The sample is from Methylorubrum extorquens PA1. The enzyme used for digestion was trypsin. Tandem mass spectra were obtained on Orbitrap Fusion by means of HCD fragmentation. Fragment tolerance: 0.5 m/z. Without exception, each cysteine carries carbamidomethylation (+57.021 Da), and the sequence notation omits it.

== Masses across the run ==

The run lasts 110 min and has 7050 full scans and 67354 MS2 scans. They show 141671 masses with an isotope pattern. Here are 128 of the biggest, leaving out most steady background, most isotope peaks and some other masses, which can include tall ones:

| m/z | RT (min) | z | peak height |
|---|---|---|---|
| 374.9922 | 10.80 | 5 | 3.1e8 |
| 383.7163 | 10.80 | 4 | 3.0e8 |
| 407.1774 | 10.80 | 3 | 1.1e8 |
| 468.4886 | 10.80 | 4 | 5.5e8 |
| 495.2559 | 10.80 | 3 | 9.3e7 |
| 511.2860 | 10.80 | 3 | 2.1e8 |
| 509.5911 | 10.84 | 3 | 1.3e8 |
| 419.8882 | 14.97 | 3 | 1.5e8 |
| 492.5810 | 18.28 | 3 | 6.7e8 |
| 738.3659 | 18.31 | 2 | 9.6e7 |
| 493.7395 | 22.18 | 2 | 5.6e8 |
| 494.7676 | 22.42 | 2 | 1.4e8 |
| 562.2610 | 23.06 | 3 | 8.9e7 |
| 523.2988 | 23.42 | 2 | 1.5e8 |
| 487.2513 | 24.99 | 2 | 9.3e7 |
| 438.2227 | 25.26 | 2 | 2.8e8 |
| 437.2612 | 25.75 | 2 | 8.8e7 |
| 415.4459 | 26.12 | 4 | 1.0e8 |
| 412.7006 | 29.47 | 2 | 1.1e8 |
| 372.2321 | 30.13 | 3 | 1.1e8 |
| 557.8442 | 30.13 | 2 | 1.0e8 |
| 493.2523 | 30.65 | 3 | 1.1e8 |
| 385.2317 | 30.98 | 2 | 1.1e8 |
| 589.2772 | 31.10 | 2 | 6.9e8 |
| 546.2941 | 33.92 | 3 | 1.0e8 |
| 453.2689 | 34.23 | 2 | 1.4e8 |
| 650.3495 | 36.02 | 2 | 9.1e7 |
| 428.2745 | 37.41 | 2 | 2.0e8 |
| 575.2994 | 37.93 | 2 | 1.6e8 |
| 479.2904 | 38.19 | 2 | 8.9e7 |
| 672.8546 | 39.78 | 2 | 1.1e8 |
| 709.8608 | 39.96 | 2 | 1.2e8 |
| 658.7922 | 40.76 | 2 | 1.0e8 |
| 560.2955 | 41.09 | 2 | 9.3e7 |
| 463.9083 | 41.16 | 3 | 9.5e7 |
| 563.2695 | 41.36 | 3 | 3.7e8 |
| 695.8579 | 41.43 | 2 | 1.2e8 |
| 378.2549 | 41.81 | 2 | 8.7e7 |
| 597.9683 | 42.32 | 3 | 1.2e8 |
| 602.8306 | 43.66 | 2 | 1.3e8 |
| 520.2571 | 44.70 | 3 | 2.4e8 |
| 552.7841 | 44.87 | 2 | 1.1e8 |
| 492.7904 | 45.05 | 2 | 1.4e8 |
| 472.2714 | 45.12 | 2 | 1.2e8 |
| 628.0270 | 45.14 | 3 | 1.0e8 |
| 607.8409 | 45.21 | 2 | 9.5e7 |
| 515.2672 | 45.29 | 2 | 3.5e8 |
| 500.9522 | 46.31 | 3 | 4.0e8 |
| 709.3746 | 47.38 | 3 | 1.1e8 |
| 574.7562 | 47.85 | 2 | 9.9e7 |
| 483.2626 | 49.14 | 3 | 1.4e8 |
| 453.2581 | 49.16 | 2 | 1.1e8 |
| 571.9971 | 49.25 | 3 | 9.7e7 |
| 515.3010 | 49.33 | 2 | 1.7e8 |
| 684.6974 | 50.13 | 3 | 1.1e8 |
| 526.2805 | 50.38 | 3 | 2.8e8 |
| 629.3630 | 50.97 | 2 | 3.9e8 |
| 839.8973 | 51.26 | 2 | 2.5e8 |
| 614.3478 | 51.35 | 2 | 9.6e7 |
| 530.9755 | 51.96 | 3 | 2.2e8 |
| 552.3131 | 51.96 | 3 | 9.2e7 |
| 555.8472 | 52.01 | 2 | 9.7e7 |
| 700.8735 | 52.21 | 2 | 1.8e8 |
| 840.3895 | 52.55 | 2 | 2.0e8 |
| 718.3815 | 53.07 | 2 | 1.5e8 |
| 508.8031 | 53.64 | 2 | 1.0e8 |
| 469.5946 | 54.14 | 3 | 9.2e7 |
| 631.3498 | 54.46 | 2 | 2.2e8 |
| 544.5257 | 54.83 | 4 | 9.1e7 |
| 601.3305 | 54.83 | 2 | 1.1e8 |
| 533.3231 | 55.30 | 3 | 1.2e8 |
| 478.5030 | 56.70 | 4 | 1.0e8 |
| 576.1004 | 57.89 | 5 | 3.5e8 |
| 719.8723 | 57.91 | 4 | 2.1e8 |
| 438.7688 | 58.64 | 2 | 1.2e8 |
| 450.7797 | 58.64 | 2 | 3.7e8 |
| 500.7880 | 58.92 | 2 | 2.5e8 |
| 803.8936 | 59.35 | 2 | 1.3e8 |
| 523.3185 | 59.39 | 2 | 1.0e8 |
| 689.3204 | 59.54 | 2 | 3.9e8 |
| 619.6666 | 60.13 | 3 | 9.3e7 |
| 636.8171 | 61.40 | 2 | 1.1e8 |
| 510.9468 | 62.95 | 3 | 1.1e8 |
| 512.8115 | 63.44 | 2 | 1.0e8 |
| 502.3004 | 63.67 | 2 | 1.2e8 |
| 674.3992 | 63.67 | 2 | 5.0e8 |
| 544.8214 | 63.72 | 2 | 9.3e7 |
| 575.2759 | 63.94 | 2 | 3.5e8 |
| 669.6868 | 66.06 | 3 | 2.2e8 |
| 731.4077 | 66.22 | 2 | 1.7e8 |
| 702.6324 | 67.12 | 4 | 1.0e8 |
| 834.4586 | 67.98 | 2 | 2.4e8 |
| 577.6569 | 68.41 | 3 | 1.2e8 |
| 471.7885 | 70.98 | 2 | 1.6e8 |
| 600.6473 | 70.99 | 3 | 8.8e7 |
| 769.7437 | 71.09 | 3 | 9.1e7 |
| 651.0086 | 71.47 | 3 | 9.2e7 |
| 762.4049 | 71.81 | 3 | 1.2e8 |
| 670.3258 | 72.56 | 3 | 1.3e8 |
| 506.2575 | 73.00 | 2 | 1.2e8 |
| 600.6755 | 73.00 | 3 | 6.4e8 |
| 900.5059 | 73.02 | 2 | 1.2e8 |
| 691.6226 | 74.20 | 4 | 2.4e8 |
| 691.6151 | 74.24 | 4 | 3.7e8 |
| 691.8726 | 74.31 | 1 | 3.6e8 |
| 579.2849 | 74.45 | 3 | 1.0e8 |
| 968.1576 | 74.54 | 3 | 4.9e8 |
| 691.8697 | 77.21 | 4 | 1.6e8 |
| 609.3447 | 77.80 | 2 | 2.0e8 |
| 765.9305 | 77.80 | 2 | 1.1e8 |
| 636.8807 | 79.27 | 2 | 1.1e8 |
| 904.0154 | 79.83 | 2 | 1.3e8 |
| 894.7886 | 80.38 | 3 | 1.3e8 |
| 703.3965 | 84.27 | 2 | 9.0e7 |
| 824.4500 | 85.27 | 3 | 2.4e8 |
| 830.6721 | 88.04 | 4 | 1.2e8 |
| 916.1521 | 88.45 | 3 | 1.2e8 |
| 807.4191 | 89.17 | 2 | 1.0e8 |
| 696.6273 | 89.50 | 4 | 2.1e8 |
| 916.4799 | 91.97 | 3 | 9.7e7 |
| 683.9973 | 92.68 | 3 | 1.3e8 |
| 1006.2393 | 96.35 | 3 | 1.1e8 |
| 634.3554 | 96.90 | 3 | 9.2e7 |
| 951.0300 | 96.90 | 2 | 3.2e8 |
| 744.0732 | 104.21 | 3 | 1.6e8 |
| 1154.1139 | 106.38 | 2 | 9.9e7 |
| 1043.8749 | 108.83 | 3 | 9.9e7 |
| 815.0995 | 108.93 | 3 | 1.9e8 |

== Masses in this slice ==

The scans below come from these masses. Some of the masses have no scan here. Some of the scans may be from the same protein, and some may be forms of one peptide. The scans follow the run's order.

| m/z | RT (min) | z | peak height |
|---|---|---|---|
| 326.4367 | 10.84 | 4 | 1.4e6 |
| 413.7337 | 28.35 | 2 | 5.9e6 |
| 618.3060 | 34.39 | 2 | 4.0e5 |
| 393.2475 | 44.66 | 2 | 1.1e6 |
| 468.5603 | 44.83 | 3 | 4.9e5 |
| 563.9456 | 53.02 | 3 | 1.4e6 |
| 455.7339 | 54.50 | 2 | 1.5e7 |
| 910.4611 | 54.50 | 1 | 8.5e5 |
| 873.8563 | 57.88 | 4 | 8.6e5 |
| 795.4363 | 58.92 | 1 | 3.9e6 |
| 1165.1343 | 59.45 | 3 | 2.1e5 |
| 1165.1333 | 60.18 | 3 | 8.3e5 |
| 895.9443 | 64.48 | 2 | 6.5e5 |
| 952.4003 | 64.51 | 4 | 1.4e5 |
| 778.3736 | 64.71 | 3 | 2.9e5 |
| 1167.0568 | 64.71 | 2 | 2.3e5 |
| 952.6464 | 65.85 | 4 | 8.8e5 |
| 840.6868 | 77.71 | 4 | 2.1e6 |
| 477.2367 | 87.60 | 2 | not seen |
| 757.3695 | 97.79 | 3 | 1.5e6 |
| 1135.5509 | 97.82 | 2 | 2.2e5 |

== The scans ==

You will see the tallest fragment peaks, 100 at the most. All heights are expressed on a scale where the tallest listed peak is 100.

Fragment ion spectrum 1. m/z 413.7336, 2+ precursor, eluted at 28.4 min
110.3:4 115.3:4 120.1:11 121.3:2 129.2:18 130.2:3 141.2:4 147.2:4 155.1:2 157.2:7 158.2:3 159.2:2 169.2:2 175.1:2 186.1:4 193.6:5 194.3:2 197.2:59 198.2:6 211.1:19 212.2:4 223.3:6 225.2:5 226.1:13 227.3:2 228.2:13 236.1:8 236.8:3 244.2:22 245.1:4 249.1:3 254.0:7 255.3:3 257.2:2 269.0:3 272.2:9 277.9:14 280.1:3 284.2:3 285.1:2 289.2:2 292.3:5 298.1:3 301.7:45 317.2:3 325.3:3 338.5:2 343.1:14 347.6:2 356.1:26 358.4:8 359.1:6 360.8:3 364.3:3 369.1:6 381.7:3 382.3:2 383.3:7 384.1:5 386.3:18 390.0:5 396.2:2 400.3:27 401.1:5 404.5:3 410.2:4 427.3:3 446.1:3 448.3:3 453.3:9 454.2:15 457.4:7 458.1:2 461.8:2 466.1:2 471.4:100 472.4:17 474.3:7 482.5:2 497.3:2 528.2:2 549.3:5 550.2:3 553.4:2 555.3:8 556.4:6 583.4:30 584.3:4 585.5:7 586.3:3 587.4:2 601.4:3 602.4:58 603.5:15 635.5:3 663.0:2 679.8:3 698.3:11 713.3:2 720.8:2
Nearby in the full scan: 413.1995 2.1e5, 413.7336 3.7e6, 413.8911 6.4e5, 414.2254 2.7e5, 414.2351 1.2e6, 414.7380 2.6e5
Candidates, best first: {"[Gln->pyro-Glu]-QLMARPK": "confident"}
From: Alcohol dehydrogenase (adhA, Q49134, Methylorubrum extorquens)
Fragment assignments: {"147.2": "y1", "197.2": "a2", "225.2": "b2", "226.1": "y2-H2O", "244.2": "y2", "301.7": "y5^2", "356.1": "b3", "358.4": "y6^2", "382.3": "y3-H2O", "383.3": "y3-NH3", "400.3": "y3", "401.1": "y3 iso1", "410.2": "b4-NH3", "427.3": "b4", "453.3": "y4-H2O", "454.2": "y4-NH3", "471.4": "y4", "472.4": "y4 iso1", "583.4": "b5", "602.4": "y5", "603.5": "y5 iso1", "698.3": "y6-NH3"}

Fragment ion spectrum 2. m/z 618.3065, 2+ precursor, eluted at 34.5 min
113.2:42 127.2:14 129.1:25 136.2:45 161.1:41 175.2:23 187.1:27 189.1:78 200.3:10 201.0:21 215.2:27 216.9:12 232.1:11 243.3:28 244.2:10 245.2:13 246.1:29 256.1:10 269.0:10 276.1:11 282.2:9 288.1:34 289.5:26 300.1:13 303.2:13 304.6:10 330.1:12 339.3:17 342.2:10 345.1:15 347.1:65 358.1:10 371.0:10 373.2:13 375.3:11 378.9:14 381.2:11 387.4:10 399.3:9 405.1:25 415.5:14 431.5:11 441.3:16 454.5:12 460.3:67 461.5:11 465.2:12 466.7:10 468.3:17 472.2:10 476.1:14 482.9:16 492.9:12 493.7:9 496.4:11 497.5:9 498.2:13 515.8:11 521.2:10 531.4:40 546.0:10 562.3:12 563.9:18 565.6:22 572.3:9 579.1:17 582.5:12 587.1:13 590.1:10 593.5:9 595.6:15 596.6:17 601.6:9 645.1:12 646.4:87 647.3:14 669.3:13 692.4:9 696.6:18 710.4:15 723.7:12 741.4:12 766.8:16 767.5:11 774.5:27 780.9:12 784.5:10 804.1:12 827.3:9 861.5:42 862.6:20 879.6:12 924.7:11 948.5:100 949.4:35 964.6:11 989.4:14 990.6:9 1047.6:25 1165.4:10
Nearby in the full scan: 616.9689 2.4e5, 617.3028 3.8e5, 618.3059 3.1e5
Candidates, best first: {"GMVSSQDALATR": "confident"}
From: Glutathione hydrolase proenzyme (BK022_10410, A0A1S1P603, Methylorubrum extorquens)
Fragment assignments: {"161.1": "a2", "175.2": "y1", "189.1": "b2", "276.1": "y2", "288.1": "b3", "347.1": "y3", "375.3": "b4", "460.3": "y4", "531.4": "y5", "572.3": "b6-H2O", "646.4": "y6", "647.3": "y6 iso1", "774.5": "y7", "861.5": "y8", "862.6": "y8 iso1", "948.5": "y9", "949.4": "y9 iso1", "1047.6": "y10"}

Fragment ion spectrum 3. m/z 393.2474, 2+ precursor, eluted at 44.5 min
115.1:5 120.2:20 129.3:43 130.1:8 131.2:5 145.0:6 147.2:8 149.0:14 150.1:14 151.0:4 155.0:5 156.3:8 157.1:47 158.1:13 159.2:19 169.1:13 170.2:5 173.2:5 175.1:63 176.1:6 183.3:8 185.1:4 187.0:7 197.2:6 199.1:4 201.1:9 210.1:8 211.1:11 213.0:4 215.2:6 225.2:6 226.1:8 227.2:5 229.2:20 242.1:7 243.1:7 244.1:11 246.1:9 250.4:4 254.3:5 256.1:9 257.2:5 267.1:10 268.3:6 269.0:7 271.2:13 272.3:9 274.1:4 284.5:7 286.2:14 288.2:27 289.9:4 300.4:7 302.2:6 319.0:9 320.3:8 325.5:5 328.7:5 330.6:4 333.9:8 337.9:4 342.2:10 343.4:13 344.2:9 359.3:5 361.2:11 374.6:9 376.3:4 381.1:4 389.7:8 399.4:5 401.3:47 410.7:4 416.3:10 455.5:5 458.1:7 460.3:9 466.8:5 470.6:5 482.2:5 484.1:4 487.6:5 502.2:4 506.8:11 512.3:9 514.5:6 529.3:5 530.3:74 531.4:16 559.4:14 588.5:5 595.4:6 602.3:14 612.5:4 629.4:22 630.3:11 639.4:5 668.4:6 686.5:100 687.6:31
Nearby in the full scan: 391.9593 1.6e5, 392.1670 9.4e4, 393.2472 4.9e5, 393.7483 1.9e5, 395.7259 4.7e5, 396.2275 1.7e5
Candidates, best first: {"VGVEILR": "confident"}
From: Glutathione hydrolase proenzyme (BK022_10410, A0A1S1P603, Methylorubrum extorquens)
Fragment assignments: {"129.3": "a2", "157.1": "b2", "175.1": "y1", "256.1": "b3", "271.2": "y2-NH3", "288.2": "y2", "401.3": "y3", "512.3": "y4-H2O", "530.3": "y4", "531.4": "y4 iso1", "629.4": "y5", "630.3": "y5 iso1", "668.4": "y6-H2O", "686.5": "y6", "687.6": "y6 iso1"}

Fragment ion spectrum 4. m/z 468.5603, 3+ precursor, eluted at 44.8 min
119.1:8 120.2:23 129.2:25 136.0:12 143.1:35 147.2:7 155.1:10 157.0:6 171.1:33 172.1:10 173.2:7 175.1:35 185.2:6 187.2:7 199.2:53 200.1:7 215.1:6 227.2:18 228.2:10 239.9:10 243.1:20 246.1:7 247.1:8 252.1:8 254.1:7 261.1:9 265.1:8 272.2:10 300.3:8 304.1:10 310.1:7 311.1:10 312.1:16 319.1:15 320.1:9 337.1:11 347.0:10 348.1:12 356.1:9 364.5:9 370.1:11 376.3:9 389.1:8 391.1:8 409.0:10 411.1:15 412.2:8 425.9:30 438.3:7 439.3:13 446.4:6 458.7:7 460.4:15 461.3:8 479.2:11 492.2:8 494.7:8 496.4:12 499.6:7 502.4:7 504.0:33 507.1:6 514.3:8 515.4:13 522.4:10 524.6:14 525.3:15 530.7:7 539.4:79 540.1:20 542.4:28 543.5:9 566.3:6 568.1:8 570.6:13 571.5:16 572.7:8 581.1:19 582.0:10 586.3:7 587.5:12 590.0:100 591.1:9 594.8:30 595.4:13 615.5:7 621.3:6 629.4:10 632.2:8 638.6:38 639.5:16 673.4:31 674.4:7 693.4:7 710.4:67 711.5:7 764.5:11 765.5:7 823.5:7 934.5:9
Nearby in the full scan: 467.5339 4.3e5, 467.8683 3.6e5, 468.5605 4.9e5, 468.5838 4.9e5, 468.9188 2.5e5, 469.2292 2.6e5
Candidates, best first: {"AGNLGGGGFMMVHR": "confident"}
From: Glutathione hydrolase proenzyme (BK022_10410, A0A1S1P603, Methylorubrum extorquens)
Fragment assignments: {"120.2": "immonium F", "129.2": "b2", "175.1": "y1", "215.1": "a3", "243.1": "b3", "312.1": "y2", "356.1": "b4", "411.1": "y3", "425.9": "y12^3", "439.3": "y7^2", "496.4": "y9^2", "542.4": "y4", "543.5": "y4 iso1", "566.3": "b8-H2O", "615.5": "b13^2", "638.6": "y12^2", "673.4": "y5", "674.4": "y5 iso1", "934.5": "y8"}

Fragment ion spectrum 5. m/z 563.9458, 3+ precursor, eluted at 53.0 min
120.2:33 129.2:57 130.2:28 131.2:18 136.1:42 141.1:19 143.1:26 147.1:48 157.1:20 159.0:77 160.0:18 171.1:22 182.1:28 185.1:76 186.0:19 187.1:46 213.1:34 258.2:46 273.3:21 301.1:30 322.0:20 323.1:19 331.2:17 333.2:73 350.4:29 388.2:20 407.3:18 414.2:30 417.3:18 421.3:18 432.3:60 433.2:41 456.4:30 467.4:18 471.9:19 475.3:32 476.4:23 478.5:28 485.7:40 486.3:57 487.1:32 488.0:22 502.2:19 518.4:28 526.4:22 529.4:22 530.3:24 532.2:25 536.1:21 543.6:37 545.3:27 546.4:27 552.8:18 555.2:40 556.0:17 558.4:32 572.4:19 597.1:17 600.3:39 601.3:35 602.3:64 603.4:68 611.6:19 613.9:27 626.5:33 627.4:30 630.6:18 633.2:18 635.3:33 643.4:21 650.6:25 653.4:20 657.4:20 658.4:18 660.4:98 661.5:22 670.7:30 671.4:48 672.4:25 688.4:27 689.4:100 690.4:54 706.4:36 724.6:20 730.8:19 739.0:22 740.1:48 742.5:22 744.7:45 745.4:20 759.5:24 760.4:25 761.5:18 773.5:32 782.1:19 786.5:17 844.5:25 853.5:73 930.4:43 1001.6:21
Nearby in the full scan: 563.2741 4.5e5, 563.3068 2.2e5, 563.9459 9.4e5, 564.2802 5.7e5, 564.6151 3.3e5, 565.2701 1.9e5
Candidates, best first: {"GEYHIAGSDASGIVWK": "confident"}
From: Alcohol dehydrogenase (adhA, Q49134, Methylorubrum extorquens)
Fragment assignments: {"129.2": "y1-H2O", "136.1": "immonium Y", "147.1": "y1", "159.0": "immonium W", "187.1": "b2", "333.2": "y2", "432.3": "y3", "545.3": "y4", "600.3": "b5", "602.3": "y5 or y12^2", "643.4": "a6", "689.4": "y6", "690.4": "y6 iso1", "742.5": "y7-H2O", "760.4": "y7", "930.4": "b9"}

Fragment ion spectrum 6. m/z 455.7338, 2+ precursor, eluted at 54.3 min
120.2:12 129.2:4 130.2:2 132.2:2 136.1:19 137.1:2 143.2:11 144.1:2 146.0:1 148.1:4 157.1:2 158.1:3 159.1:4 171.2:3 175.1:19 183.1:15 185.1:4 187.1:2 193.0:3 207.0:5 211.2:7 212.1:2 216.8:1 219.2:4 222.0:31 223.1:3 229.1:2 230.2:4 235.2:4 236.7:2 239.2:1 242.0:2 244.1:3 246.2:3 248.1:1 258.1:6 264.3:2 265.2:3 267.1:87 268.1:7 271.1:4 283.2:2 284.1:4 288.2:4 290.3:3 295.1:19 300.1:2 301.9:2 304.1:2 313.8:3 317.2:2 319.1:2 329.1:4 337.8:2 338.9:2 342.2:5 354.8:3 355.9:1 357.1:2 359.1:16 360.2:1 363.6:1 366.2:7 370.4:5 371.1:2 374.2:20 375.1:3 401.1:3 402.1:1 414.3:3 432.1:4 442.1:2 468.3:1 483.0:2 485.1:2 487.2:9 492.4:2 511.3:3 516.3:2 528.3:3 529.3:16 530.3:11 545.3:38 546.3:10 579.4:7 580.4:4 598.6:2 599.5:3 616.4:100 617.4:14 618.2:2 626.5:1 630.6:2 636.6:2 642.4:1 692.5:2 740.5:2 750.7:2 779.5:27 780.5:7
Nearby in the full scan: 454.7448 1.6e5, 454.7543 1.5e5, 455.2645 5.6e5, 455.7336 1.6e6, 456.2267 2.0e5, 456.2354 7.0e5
Candidates, best first: {"MYAWAIR": "confident"}
From: Alcohol dehydrogenase (adhA, Q49134, Methylorubrum extorquens)
Fragment assignments: {"136.1": "immonium Y", "158.1": "y1-NH3", "159.1": "immonium W", "175.1": "y1", "267.1": "a2", "271.1": "y2-NH3", "288.2": "y2", "295.1": "b2", "342.2": "y3-NH3", "359.1": "y3", "360.2": "y3 iso1", "366.2": "b3", "528.3": "y4-NH3", "545.3": "y4", "546.3": "y4 iso1", "616.4": "y5", "617.4": "y5 iso1", "779.5": "y6", "780.5": "y6 iso1"}

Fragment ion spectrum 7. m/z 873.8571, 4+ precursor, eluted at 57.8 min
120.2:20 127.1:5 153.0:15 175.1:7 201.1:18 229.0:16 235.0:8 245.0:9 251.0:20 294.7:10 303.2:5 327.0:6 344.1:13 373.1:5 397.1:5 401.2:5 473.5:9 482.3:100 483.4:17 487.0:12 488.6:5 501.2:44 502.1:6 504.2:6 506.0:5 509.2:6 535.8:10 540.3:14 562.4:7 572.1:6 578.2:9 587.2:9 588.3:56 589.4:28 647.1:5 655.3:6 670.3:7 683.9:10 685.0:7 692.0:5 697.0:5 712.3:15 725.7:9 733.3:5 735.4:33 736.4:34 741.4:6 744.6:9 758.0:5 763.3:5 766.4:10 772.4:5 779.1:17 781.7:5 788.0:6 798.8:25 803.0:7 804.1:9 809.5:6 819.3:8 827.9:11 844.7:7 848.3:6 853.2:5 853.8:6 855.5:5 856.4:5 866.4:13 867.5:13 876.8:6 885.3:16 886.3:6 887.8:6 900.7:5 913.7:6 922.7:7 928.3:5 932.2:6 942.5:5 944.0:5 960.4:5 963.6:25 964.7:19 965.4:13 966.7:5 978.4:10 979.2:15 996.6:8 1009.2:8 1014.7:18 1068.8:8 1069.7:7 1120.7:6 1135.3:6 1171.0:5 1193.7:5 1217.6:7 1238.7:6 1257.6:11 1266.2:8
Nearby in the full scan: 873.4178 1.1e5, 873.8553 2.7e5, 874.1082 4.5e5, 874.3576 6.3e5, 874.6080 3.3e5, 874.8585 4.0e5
Candidates, best first: {"VGDEVIVHCNQDDGDDEECNGGDPMFSPTQR": "confident"}
From: Alcohol dehydrogenase (adhA, Q49134, Methylorubrum extorquens)
Fragment assignments: {"120.2": "immonium F", "175.1": "y1", "294.7": "y5^2", "303.2": "y2", "401.2": "b4", "482.3": "b5-H2O or y8^2", "501.2": "y4", "502.1": "y4 iso1", "588.3": "y5", "589.4": "y5 iso1", "683.9": "b12^2", "712.3": "b7", "735.4": "y6", "866.4": "y7", "885.3": "b16^2", "963.6": "y8", "964.7": "y8 iso1", "978.4": "y17^2"}

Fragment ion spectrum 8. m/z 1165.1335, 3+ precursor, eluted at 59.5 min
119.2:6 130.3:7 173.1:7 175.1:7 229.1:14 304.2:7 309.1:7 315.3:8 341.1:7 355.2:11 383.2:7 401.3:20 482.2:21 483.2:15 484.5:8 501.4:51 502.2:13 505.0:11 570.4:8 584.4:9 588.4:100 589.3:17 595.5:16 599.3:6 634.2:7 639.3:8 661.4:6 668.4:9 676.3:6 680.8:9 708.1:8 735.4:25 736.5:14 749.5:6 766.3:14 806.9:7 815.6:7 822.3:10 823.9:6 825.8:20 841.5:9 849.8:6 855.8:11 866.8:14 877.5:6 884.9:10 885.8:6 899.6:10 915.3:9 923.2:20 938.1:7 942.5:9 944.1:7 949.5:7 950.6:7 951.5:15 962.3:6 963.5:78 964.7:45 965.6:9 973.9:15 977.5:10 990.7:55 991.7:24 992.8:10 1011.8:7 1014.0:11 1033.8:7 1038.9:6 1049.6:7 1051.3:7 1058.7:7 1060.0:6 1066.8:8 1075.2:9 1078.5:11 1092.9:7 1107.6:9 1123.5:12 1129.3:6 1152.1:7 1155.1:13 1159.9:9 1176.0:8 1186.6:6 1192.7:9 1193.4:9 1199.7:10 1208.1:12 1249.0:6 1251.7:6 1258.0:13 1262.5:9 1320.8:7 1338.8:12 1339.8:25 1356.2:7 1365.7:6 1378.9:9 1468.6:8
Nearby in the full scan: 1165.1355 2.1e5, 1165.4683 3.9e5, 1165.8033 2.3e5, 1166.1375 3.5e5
Compared with scan 7, this peptide measures about 0.98 Da heavier. Shared peaks include that scan's b4, b16^2, y1, y4, y5, y6 and y8.
Candidates, best first: {"VGDEVIVHCNQDDGDDEECN[Deamidated]GGDPMFSPTQR": "probable"}
From: Alcohol dehydrogenase (adhA, Q49134, Methylorubrum extorquens)
Fragment assignments: {"175.1": "y1", "383.2": "b4-H2O", "401.3": "b4", "482.2": "b5-H2O or y8^2", "501.4": "y4", "570.4": "y5-H2O", "588.4": "y5", "589.3": "y5 iso1", "735.4": "y6", "736.5": "y6 iso1", "884.9": "b16^2", "949.5": "b17^2", "963.5": "y8", "964.7": "y8 iso1", "1014.0": "b18^2", "1078.5": "y9", "1123.5": "b10", "1192.7": "y11", "1199.7": "b22-H2O^2", "1251.7": "b11"}

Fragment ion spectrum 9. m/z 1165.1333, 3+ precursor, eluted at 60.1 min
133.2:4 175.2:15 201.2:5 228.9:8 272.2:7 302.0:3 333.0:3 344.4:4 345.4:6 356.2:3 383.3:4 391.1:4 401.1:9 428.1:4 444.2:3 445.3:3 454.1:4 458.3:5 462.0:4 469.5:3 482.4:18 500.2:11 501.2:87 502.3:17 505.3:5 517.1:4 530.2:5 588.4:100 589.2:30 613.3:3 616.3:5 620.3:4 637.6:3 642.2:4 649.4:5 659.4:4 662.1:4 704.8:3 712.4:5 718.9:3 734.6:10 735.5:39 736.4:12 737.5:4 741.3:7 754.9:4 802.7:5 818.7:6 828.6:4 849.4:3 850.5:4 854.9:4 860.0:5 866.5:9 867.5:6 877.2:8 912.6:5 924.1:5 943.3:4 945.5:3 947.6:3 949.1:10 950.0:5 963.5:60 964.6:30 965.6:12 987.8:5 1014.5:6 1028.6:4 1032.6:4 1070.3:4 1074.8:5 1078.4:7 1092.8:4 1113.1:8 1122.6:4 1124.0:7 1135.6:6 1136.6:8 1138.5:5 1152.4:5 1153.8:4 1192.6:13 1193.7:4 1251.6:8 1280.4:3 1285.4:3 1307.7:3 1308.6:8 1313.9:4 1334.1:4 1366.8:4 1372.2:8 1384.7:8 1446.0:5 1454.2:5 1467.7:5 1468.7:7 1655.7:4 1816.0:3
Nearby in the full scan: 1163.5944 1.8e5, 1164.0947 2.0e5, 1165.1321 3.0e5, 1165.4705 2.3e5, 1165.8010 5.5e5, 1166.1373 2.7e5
The same precursor as scan 8. Recurring here: scan 8's b11, b17^2, y1, y4, y5, y6, y8 and y11.
Candidates, best first: {"VGDEVIVHCNQDDGDDEECN[Deamidated]GGDPMFSPTQR": "confident"}
From: Alcohol dehydrogenase (adhA, Q49134, Methylorubrum extorquens)
Fragment assignments: {"175.2": "y1", "272.2": "b3", "383.3": "b4-H2O", "401.1": "b4", "482.4": "y8^2 or b5-H2O", "500.2": "b5", "501.2": "y4", "502.3": "y4 iso1", "588.4": "y5", "589.2": "y5 iso1", "613.3": "b6", "712.4": "b7", "734.6": "y13^2", "735.5": "y6", "736.4": "y6 iso1", "866.5": "y7", "945.5": "y8-H2O", "949.1": "b17^2", "963.5": "y8", "964.6": "y8 iso1", "1113.1": "y20-H2O^2 or y29^3", "1135.6": "y10", "1192.6": "y11", "1193.7": "y11 iso1", "1251.6": "b11", "1307.7": "y12", "1366.8": "b12", "1467.7": "y13"}

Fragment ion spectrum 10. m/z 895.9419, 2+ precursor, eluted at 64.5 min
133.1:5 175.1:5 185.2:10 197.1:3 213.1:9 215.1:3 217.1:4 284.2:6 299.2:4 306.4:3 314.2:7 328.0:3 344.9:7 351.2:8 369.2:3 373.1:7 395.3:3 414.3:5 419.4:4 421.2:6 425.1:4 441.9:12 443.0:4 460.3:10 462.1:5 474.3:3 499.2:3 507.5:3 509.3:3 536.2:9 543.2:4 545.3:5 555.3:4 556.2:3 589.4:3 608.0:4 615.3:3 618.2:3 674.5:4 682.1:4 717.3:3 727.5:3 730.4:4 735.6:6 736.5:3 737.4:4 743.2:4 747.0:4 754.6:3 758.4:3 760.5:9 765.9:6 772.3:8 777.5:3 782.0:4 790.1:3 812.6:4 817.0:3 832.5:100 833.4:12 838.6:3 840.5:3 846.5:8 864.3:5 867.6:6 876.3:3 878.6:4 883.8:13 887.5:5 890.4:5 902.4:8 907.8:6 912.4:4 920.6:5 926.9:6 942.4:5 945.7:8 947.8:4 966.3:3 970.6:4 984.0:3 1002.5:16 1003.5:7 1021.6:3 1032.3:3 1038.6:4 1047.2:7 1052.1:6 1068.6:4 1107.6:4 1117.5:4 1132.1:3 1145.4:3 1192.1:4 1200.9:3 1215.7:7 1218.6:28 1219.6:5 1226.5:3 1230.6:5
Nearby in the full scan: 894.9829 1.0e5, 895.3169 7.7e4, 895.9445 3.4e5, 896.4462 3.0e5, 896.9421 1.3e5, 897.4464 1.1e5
Candidates, best first: no reliable match

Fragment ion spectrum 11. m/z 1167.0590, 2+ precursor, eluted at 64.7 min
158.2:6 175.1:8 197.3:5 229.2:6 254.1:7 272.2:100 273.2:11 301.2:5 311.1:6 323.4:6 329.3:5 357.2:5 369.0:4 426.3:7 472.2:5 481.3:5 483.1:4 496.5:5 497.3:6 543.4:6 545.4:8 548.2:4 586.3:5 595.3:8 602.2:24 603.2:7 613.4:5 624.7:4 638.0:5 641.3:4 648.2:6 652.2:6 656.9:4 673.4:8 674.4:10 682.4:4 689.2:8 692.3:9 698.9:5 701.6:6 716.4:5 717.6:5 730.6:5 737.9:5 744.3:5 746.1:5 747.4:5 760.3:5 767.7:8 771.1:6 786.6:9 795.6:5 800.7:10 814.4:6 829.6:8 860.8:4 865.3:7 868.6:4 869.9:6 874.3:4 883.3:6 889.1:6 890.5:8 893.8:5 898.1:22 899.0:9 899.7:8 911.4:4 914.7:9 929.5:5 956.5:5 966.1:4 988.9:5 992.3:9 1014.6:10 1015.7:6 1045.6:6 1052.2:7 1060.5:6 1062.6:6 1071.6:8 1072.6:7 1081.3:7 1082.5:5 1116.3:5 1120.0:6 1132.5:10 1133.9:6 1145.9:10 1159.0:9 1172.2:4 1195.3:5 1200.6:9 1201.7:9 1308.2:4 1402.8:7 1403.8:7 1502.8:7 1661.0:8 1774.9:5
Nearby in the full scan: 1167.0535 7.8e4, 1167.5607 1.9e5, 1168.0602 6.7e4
Candidates, best first: {"VGATSGSANSVMAEDGLLAGASDPR": "confident"}
From: Glutathione hydrolase proenzyme (BK022_10410, A0A1S1P603, Methylorubrum extorquens)
Fragment assignments: {"158.2": "y1-NH3", "175.1": "y1", "254.1": "y2-H2O", "272.2": "y2", "301.2": "a4", "311.1": "b4-H2O", "329.3": "b4", "545.4": "y5", "602.2": "y6", "603.2": "y6 iso1", "613.4": "b8-H2O", "673.4": "y7", "786.6": "y8", "814.4": "b10-H2O", "899.7": "y9", "914.7": "b11-NH3", "956.5": "y10", "1062.6": "b12", "1071.6": "y11", "1072.6": "y11 iso1", "1159.0": "parent-NH3^2", "1200.6": "y12", "1402.8": "y14", "1403.8": "y14 iso1", "1661.0": "b18"}

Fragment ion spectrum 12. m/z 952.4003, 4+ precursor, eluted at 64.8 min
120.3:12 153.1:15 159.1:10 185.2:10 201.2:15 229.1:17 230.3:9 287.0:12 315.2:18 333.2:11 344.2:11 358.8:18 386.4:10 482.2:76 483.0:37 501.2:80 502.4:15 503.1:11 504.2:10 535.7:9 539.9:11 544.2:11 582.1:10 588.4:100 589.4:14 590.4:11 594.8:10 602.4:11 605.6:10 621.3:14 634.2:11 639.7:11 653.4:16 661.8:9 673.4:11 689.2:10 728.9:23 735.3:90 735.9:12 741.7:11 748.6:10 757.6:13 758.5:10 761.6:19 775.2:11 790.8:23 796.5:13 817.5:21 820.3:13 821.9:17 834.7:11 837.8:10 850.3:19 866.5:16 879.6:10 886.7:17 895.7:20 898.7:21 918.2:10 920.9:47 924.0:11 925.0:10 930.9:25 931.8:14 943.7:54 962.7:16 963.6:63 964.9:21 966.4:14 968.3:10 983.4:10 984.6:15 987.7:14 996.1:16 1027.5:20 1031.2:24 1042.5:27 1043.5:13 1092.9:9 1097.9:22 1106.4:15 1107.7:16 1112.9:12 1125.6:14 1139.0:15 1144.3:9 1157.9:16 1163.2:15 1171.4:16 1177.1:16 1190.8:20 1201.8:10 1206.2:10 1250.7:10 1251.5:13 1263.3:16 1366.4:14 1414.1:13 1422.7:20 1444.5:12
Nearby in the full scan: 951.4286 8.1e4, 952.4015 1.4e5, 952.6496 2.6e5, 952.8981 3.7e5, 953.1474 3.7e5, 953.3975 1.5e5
Against scan 7, the neutral mass is about 314.17 Da heavier. Shared peaks include scan 7's y4, y5, y6, y7 and y8.
Candidates, best first: {"WKVGDEVIVHCNQDDGDDEECNGGDPMFSPTQR": "confident"}
From: Alcohol dehydrogenase (adhA, Q49134, Methylorubrum extorquens)
Fragment assignments: {"120.3": "immonium F", "159.1": "immonium W", "315.2": "b2", "386.4": "a3 or y3-H2O", "482.2": "y8^2", "501.2": "y4", "539.9": "y9^2", "588.4": "y5", "589.4": "y5 iso1", "735.3": "y6", "796.5": "b7-H2O", "866.5": "y7", "898.7": "b15^2", "963.6": "y8", "984.6": "b17^2", "1422.7": "b25^2"}

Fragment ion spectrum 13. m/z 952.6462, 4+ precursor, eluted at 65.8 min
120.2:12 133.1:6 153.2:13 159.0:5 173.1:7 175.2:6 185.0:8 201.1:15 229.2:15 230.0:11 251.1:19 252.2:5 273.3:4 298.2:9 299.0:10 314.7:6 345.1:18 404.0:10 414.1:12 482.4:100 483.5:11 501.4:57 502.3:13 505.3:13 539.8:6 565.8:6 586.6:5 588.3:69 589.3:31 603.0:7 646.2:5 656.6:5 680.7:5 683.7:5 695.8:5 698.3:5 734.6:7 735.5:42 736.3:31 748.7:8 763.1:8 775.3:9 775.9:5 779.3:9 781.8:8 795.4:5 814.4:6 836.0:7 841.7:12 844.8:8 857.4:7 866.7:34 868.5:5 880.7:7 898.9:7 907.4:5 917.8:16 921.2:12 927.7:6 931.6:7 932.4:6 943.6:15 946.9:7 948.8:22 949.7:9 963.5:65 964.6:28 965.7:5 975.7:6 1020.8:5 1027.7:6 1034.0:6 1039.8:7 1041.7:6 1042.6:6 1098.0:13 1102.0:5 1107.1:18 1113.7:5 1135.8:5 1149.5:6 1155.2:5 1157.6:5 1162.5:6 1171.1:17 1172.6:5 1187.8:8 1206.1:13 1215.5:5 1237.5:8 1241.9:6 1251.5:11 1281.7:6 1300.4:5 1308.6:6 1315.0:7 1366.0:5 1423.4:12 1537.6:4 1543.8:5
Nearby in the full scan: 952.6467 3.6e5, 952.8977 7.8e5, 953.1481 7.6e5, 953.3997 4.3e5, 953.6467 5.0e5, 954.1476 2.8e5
Relative to scan 12, the neutral mass is about 0.98 Da heavier. Recurring here: that scan's y4, y5, y6, y8, y8^2 and y9^2.
Candidates, best first: {"WKVGDEVIVHCN[Deamidated]QDDGDDEECNGGDPMFSPTQR": "possible", "WKVGDEVIVHCNQDDGDDEECN[Deamidated]GGDPMFSPTQR": "unlikely", "WKVGDEVIVHCNQ[Deamidated]DDGDDEECNGGDPMFSPTQR": "unlikely"}
From: Alcohol dehydrogenase (adhA, Q49134, Methylorubrum extorquens)
Fragment assignments (top candidate): {"120.2": "immonium F", "175.2": "y1", "298.2": "b2-NH3", "482.4": "y8^2", "501.4": "y4", "502.3": "y4 iso1", "539.8": "y9^2", "588.3": "y5", "589.3": "y5 iso1", "735.5": "y6", "814.4": "b7", "841.7": "b14^2", "963.5": "y8", "964.6": "y8 iso1", "1042.6": "b18^2", "1098.0": "b19-H2O^2", "1107.1": "b19^2", "1251.5": "b21^2", "1308.6": "b22^2", "1423.4": "b25^2"}

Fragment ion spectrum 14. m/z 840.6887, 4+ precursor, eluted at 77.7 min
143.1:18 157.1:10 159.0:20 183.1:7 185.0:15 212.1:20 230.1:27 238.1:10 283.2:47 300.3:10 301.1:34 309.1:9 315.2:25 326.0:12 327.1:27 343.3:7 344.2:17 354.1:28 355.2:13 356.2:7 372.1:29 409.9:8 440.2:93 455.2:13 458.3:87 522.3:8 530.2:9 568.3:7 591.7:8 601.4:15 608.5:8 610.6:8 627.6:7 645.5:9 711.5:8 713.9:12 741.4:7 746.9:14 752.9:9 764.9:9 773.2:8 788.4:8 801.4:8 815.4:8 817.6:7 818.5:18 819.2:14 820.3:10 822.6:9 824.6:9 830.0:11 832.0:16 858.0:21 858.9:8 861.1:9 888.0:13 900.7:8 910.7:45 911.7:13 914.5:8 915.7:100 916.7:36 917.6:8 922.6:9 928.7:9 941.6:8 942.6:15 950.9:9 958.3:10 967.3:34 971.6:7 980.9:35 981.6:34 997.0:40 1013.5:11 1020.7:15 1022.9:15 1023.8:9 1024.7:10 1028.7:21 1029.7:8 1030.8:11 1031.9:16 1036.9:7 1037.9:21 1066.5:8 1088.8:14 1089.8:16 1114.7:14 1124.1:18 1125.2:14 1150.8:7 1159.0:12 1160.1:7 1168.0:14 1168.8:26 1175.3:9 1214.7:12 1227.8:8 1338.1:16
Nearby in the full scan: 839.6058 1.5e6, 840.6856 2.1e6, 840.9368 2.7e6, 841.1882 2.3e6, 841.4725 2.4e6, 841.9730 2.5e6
Candidates, best first: {"AASAAPAWTGQTAEAKDLYELGEIPPLGHVPAK": "probable"}
From: Alcohol dehydrogenase (adhA, Q49134, Methylorubrum extorquens)
Fragment assignments: {"143.1": "b2", "159.0": "immonium W", "212.1": "b3-H2O", "230.1": "b3", "283.2": "b4-H2O", "301.1": "b4", "315.2": "y3", "344.2": "a5", "372.1": "b5", "409.9": "y8^2", "458.3": "y9^2", "522.3": "b7-H2O", "608.5": "y6", "801.4": "y8-NH3", "818.5": "y8", "915.7": "y9", "916.7": "y9 iso1", "997.0": "y28^3", "1028.7": "y10", "1029.7": "y10 iso1", "1088.8": "y20^2", "1124.1": "y21^2", "1214.7": "y12"}

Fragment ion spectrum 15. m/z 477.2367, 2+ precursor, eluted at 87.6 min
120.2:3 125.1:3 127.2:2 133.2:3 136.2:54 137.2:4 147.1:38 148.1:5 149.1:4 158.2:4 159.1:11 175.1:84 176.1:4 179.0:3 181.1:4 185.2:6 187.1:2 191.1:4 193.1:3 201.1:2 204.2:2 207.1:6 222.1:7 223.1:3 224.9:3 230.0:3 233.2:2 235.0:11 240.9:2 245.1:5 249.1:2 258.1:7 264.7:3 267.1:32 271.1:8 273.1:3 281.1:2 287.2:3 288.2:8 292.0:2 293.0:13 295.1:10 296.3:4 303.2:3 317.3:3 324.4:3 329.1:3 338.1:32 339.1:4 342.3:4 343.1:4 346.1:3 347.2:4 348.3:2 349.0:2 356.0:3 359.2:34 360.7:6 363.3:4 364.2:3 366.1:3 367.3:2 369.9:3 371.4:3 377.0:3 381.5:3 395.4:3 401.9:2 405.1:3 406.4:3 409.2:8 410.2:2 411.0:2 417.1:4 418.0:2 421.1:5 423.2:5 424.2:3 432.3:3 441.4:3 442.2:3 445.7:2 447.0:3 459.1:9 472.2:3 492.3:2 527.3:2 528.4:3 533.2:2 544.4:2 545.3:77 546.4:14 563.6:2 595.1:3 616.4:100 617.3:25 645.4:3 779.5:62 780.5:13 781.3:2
Against scan 6, the neutral mass is about 43.01 Da heavier. Recurring here: scan 6's y2, y3, y4, y5 and y6. Shifted by that mass: that scan's b2 to 338.1, b3 to 409.2.
Candidates, best first: {"[Carbamyl]-MYAWAIR": "probable"}
From: Alcohol dehydrogenase (adhA, Q49134, Methylorubrum extorquens)
Fragment assignments: {"136.2": "immonium Y", "147.1": "a1", "159.1": "immonium W", "175.1": "b1 or y1", "271.1": "y2-NH3", "288.2": "y2", "338.1": "b2", "359.2": "y3", "409.2": "b3", "410.2": "b3 iso1", "545.3": "y4", "546.4": "y4 iso1", "616.4": "y5", "617.3": "y5 iso1", "779.5": "y6", "780.5": "y6 iso1"}

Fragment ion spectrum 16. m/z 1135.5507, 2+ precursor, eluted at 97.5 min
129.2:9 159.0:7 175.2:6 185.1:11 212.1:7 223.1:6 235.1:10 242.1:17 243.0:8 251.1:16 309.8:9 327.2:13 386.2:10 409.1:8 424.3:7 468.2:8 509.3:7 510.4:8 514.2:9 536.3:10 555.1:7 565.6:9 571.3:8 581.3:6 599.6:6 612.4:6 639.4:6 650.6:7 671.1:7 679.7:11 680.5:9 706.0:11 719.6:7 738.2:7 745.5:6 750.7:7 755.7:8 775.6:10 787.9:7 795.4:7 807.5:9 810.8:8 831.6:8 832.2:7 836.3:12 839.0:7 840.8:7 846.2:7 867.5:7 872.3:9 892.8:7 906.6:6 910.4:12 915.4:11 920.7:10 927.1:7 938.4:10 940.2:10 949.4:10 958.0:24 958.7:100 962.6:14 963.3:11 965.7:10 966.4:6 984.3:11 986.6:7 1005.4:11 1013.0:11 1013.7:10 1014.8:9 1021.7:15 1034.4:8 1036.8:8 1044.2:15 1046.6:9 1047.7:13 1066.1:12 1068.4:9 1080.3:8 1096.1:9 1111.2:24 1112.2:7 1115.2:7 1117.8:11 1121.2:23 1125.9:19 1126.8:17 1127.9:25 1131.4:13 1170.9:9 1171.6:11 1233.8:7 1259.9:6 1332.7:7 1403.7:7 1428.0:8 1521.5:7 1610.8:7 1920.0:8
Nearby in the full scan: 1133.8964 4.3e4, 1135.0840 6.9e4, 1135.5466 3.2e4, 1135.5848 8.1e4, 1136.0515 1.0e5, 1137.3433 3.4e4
Candidates, best first: {"HLTWEEAACYTLTLATAYR": "probable"}
From: Alcohol dehydrogenase (adhA, Q49134, Methylorubrum extorquens)
Fragment assignments: {"159.0": "immonium W", "175.2": "y1", "223.1": "a2", "251.1": "b2", "409.1": "y3", "581.3": "y5", "639.4": "a5", "795.4": "y7", "867.5": "b7", "910.4": "a8", "938.4": "b8", "1332.7": "y11", "1403.7": "y12"}

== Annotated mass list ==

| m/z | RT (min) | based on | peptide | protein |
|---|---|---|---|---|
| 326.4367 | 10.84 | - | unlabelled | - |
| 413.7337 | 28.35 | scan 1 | [Gln->pyro-Glu]-QLMARPK | adhA |
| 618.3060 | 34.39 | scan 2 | GMVSSQDALATR | Glutathione hydrolase proenzyme (A0A1S1P603) |
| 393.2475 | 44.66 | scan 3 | VGVEILR | Glutathione hydrolase proenzyme (A0A1S1P603) |
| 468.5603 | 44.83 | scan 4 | AGNLGGGGFMMVHR | Glutathione hydrolase proenzyme (A0A1S1P603) |
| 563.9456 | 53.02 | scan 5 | GEYHIAGSDASGIVWK | adhA |
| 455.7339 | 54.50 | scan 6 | MYAWAIR | adhA |
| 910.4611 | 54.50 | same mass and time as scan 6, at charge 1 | MYAWAIR | adhA |
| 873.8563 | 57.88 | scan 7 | VGDEVIVHCNQDDGDDEECNGGDPMFSPTQR | adhA |
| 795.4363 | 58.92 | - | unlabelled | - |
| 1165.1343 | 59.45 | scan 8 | VGDEVIVHCNQDDGDDEECN[Deamidated]GGDPMFSPTQR | adhA |
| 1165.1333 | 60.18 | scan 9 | VGDEVIVHCNQDDGDDEECN[Deamidated]GGDPMFSPTQR | adhA |
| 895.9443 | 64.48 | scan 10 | unlabelled | - |
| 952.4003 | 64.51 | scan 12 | WKVGDEVIVHCNQDDGDDEECNGGDPMFSPTQR | adhA |
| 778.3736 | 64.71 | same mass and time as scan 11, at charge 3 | VGATSGSANSVMAEDGLLAGASDPR | Glutathione hydrolase proenzyme (A0A1S1P603) |
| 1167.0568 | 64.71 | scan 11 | VGATSGSANSVMAEDGLLAGASDPR | Glutathione hydrolase proenzyme (A0A1S1P603) |
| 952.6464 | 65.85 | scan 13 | WKVGDEVIVHCN[Deamidated]QDDGDDEECNGGDPMFSPTQR (site uncertain) | adhA |
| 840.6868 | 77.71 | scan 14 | AASAAPAWTGQTAEAKDLYELGEIPPLGHVPAK | adhA |
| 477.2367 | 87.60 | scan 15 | [Carbamyl]-MYAWAIR | adhA |
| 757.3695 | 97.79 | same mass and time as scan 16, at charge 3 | HLTWEEAACYTLTLATAYR | adhA |
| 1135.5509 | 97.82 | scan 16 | HLTWEEAACYTLTLATAYR | adhA |

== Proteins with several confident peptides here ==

- Scans 1, 5, 6, 7, 8, 9, 12, 13, 14, 15 and 16: 7 peptides of Alcohol dehydrogenase (adhA, Q49134, Methylorubrum extorquens). These scans cover residues 2-41, 97-112, 120-152 and 173-198 of its 432 residues.
- Scans 2, 3, 4 and 11: 4 peptides of Glutathione hydrolase proenzyme (BK022_10410, A0A1S1P603, Methylorubrum extorquens). These scans cover residues 60-78, 101-114 and 575-599 of its 608 residues.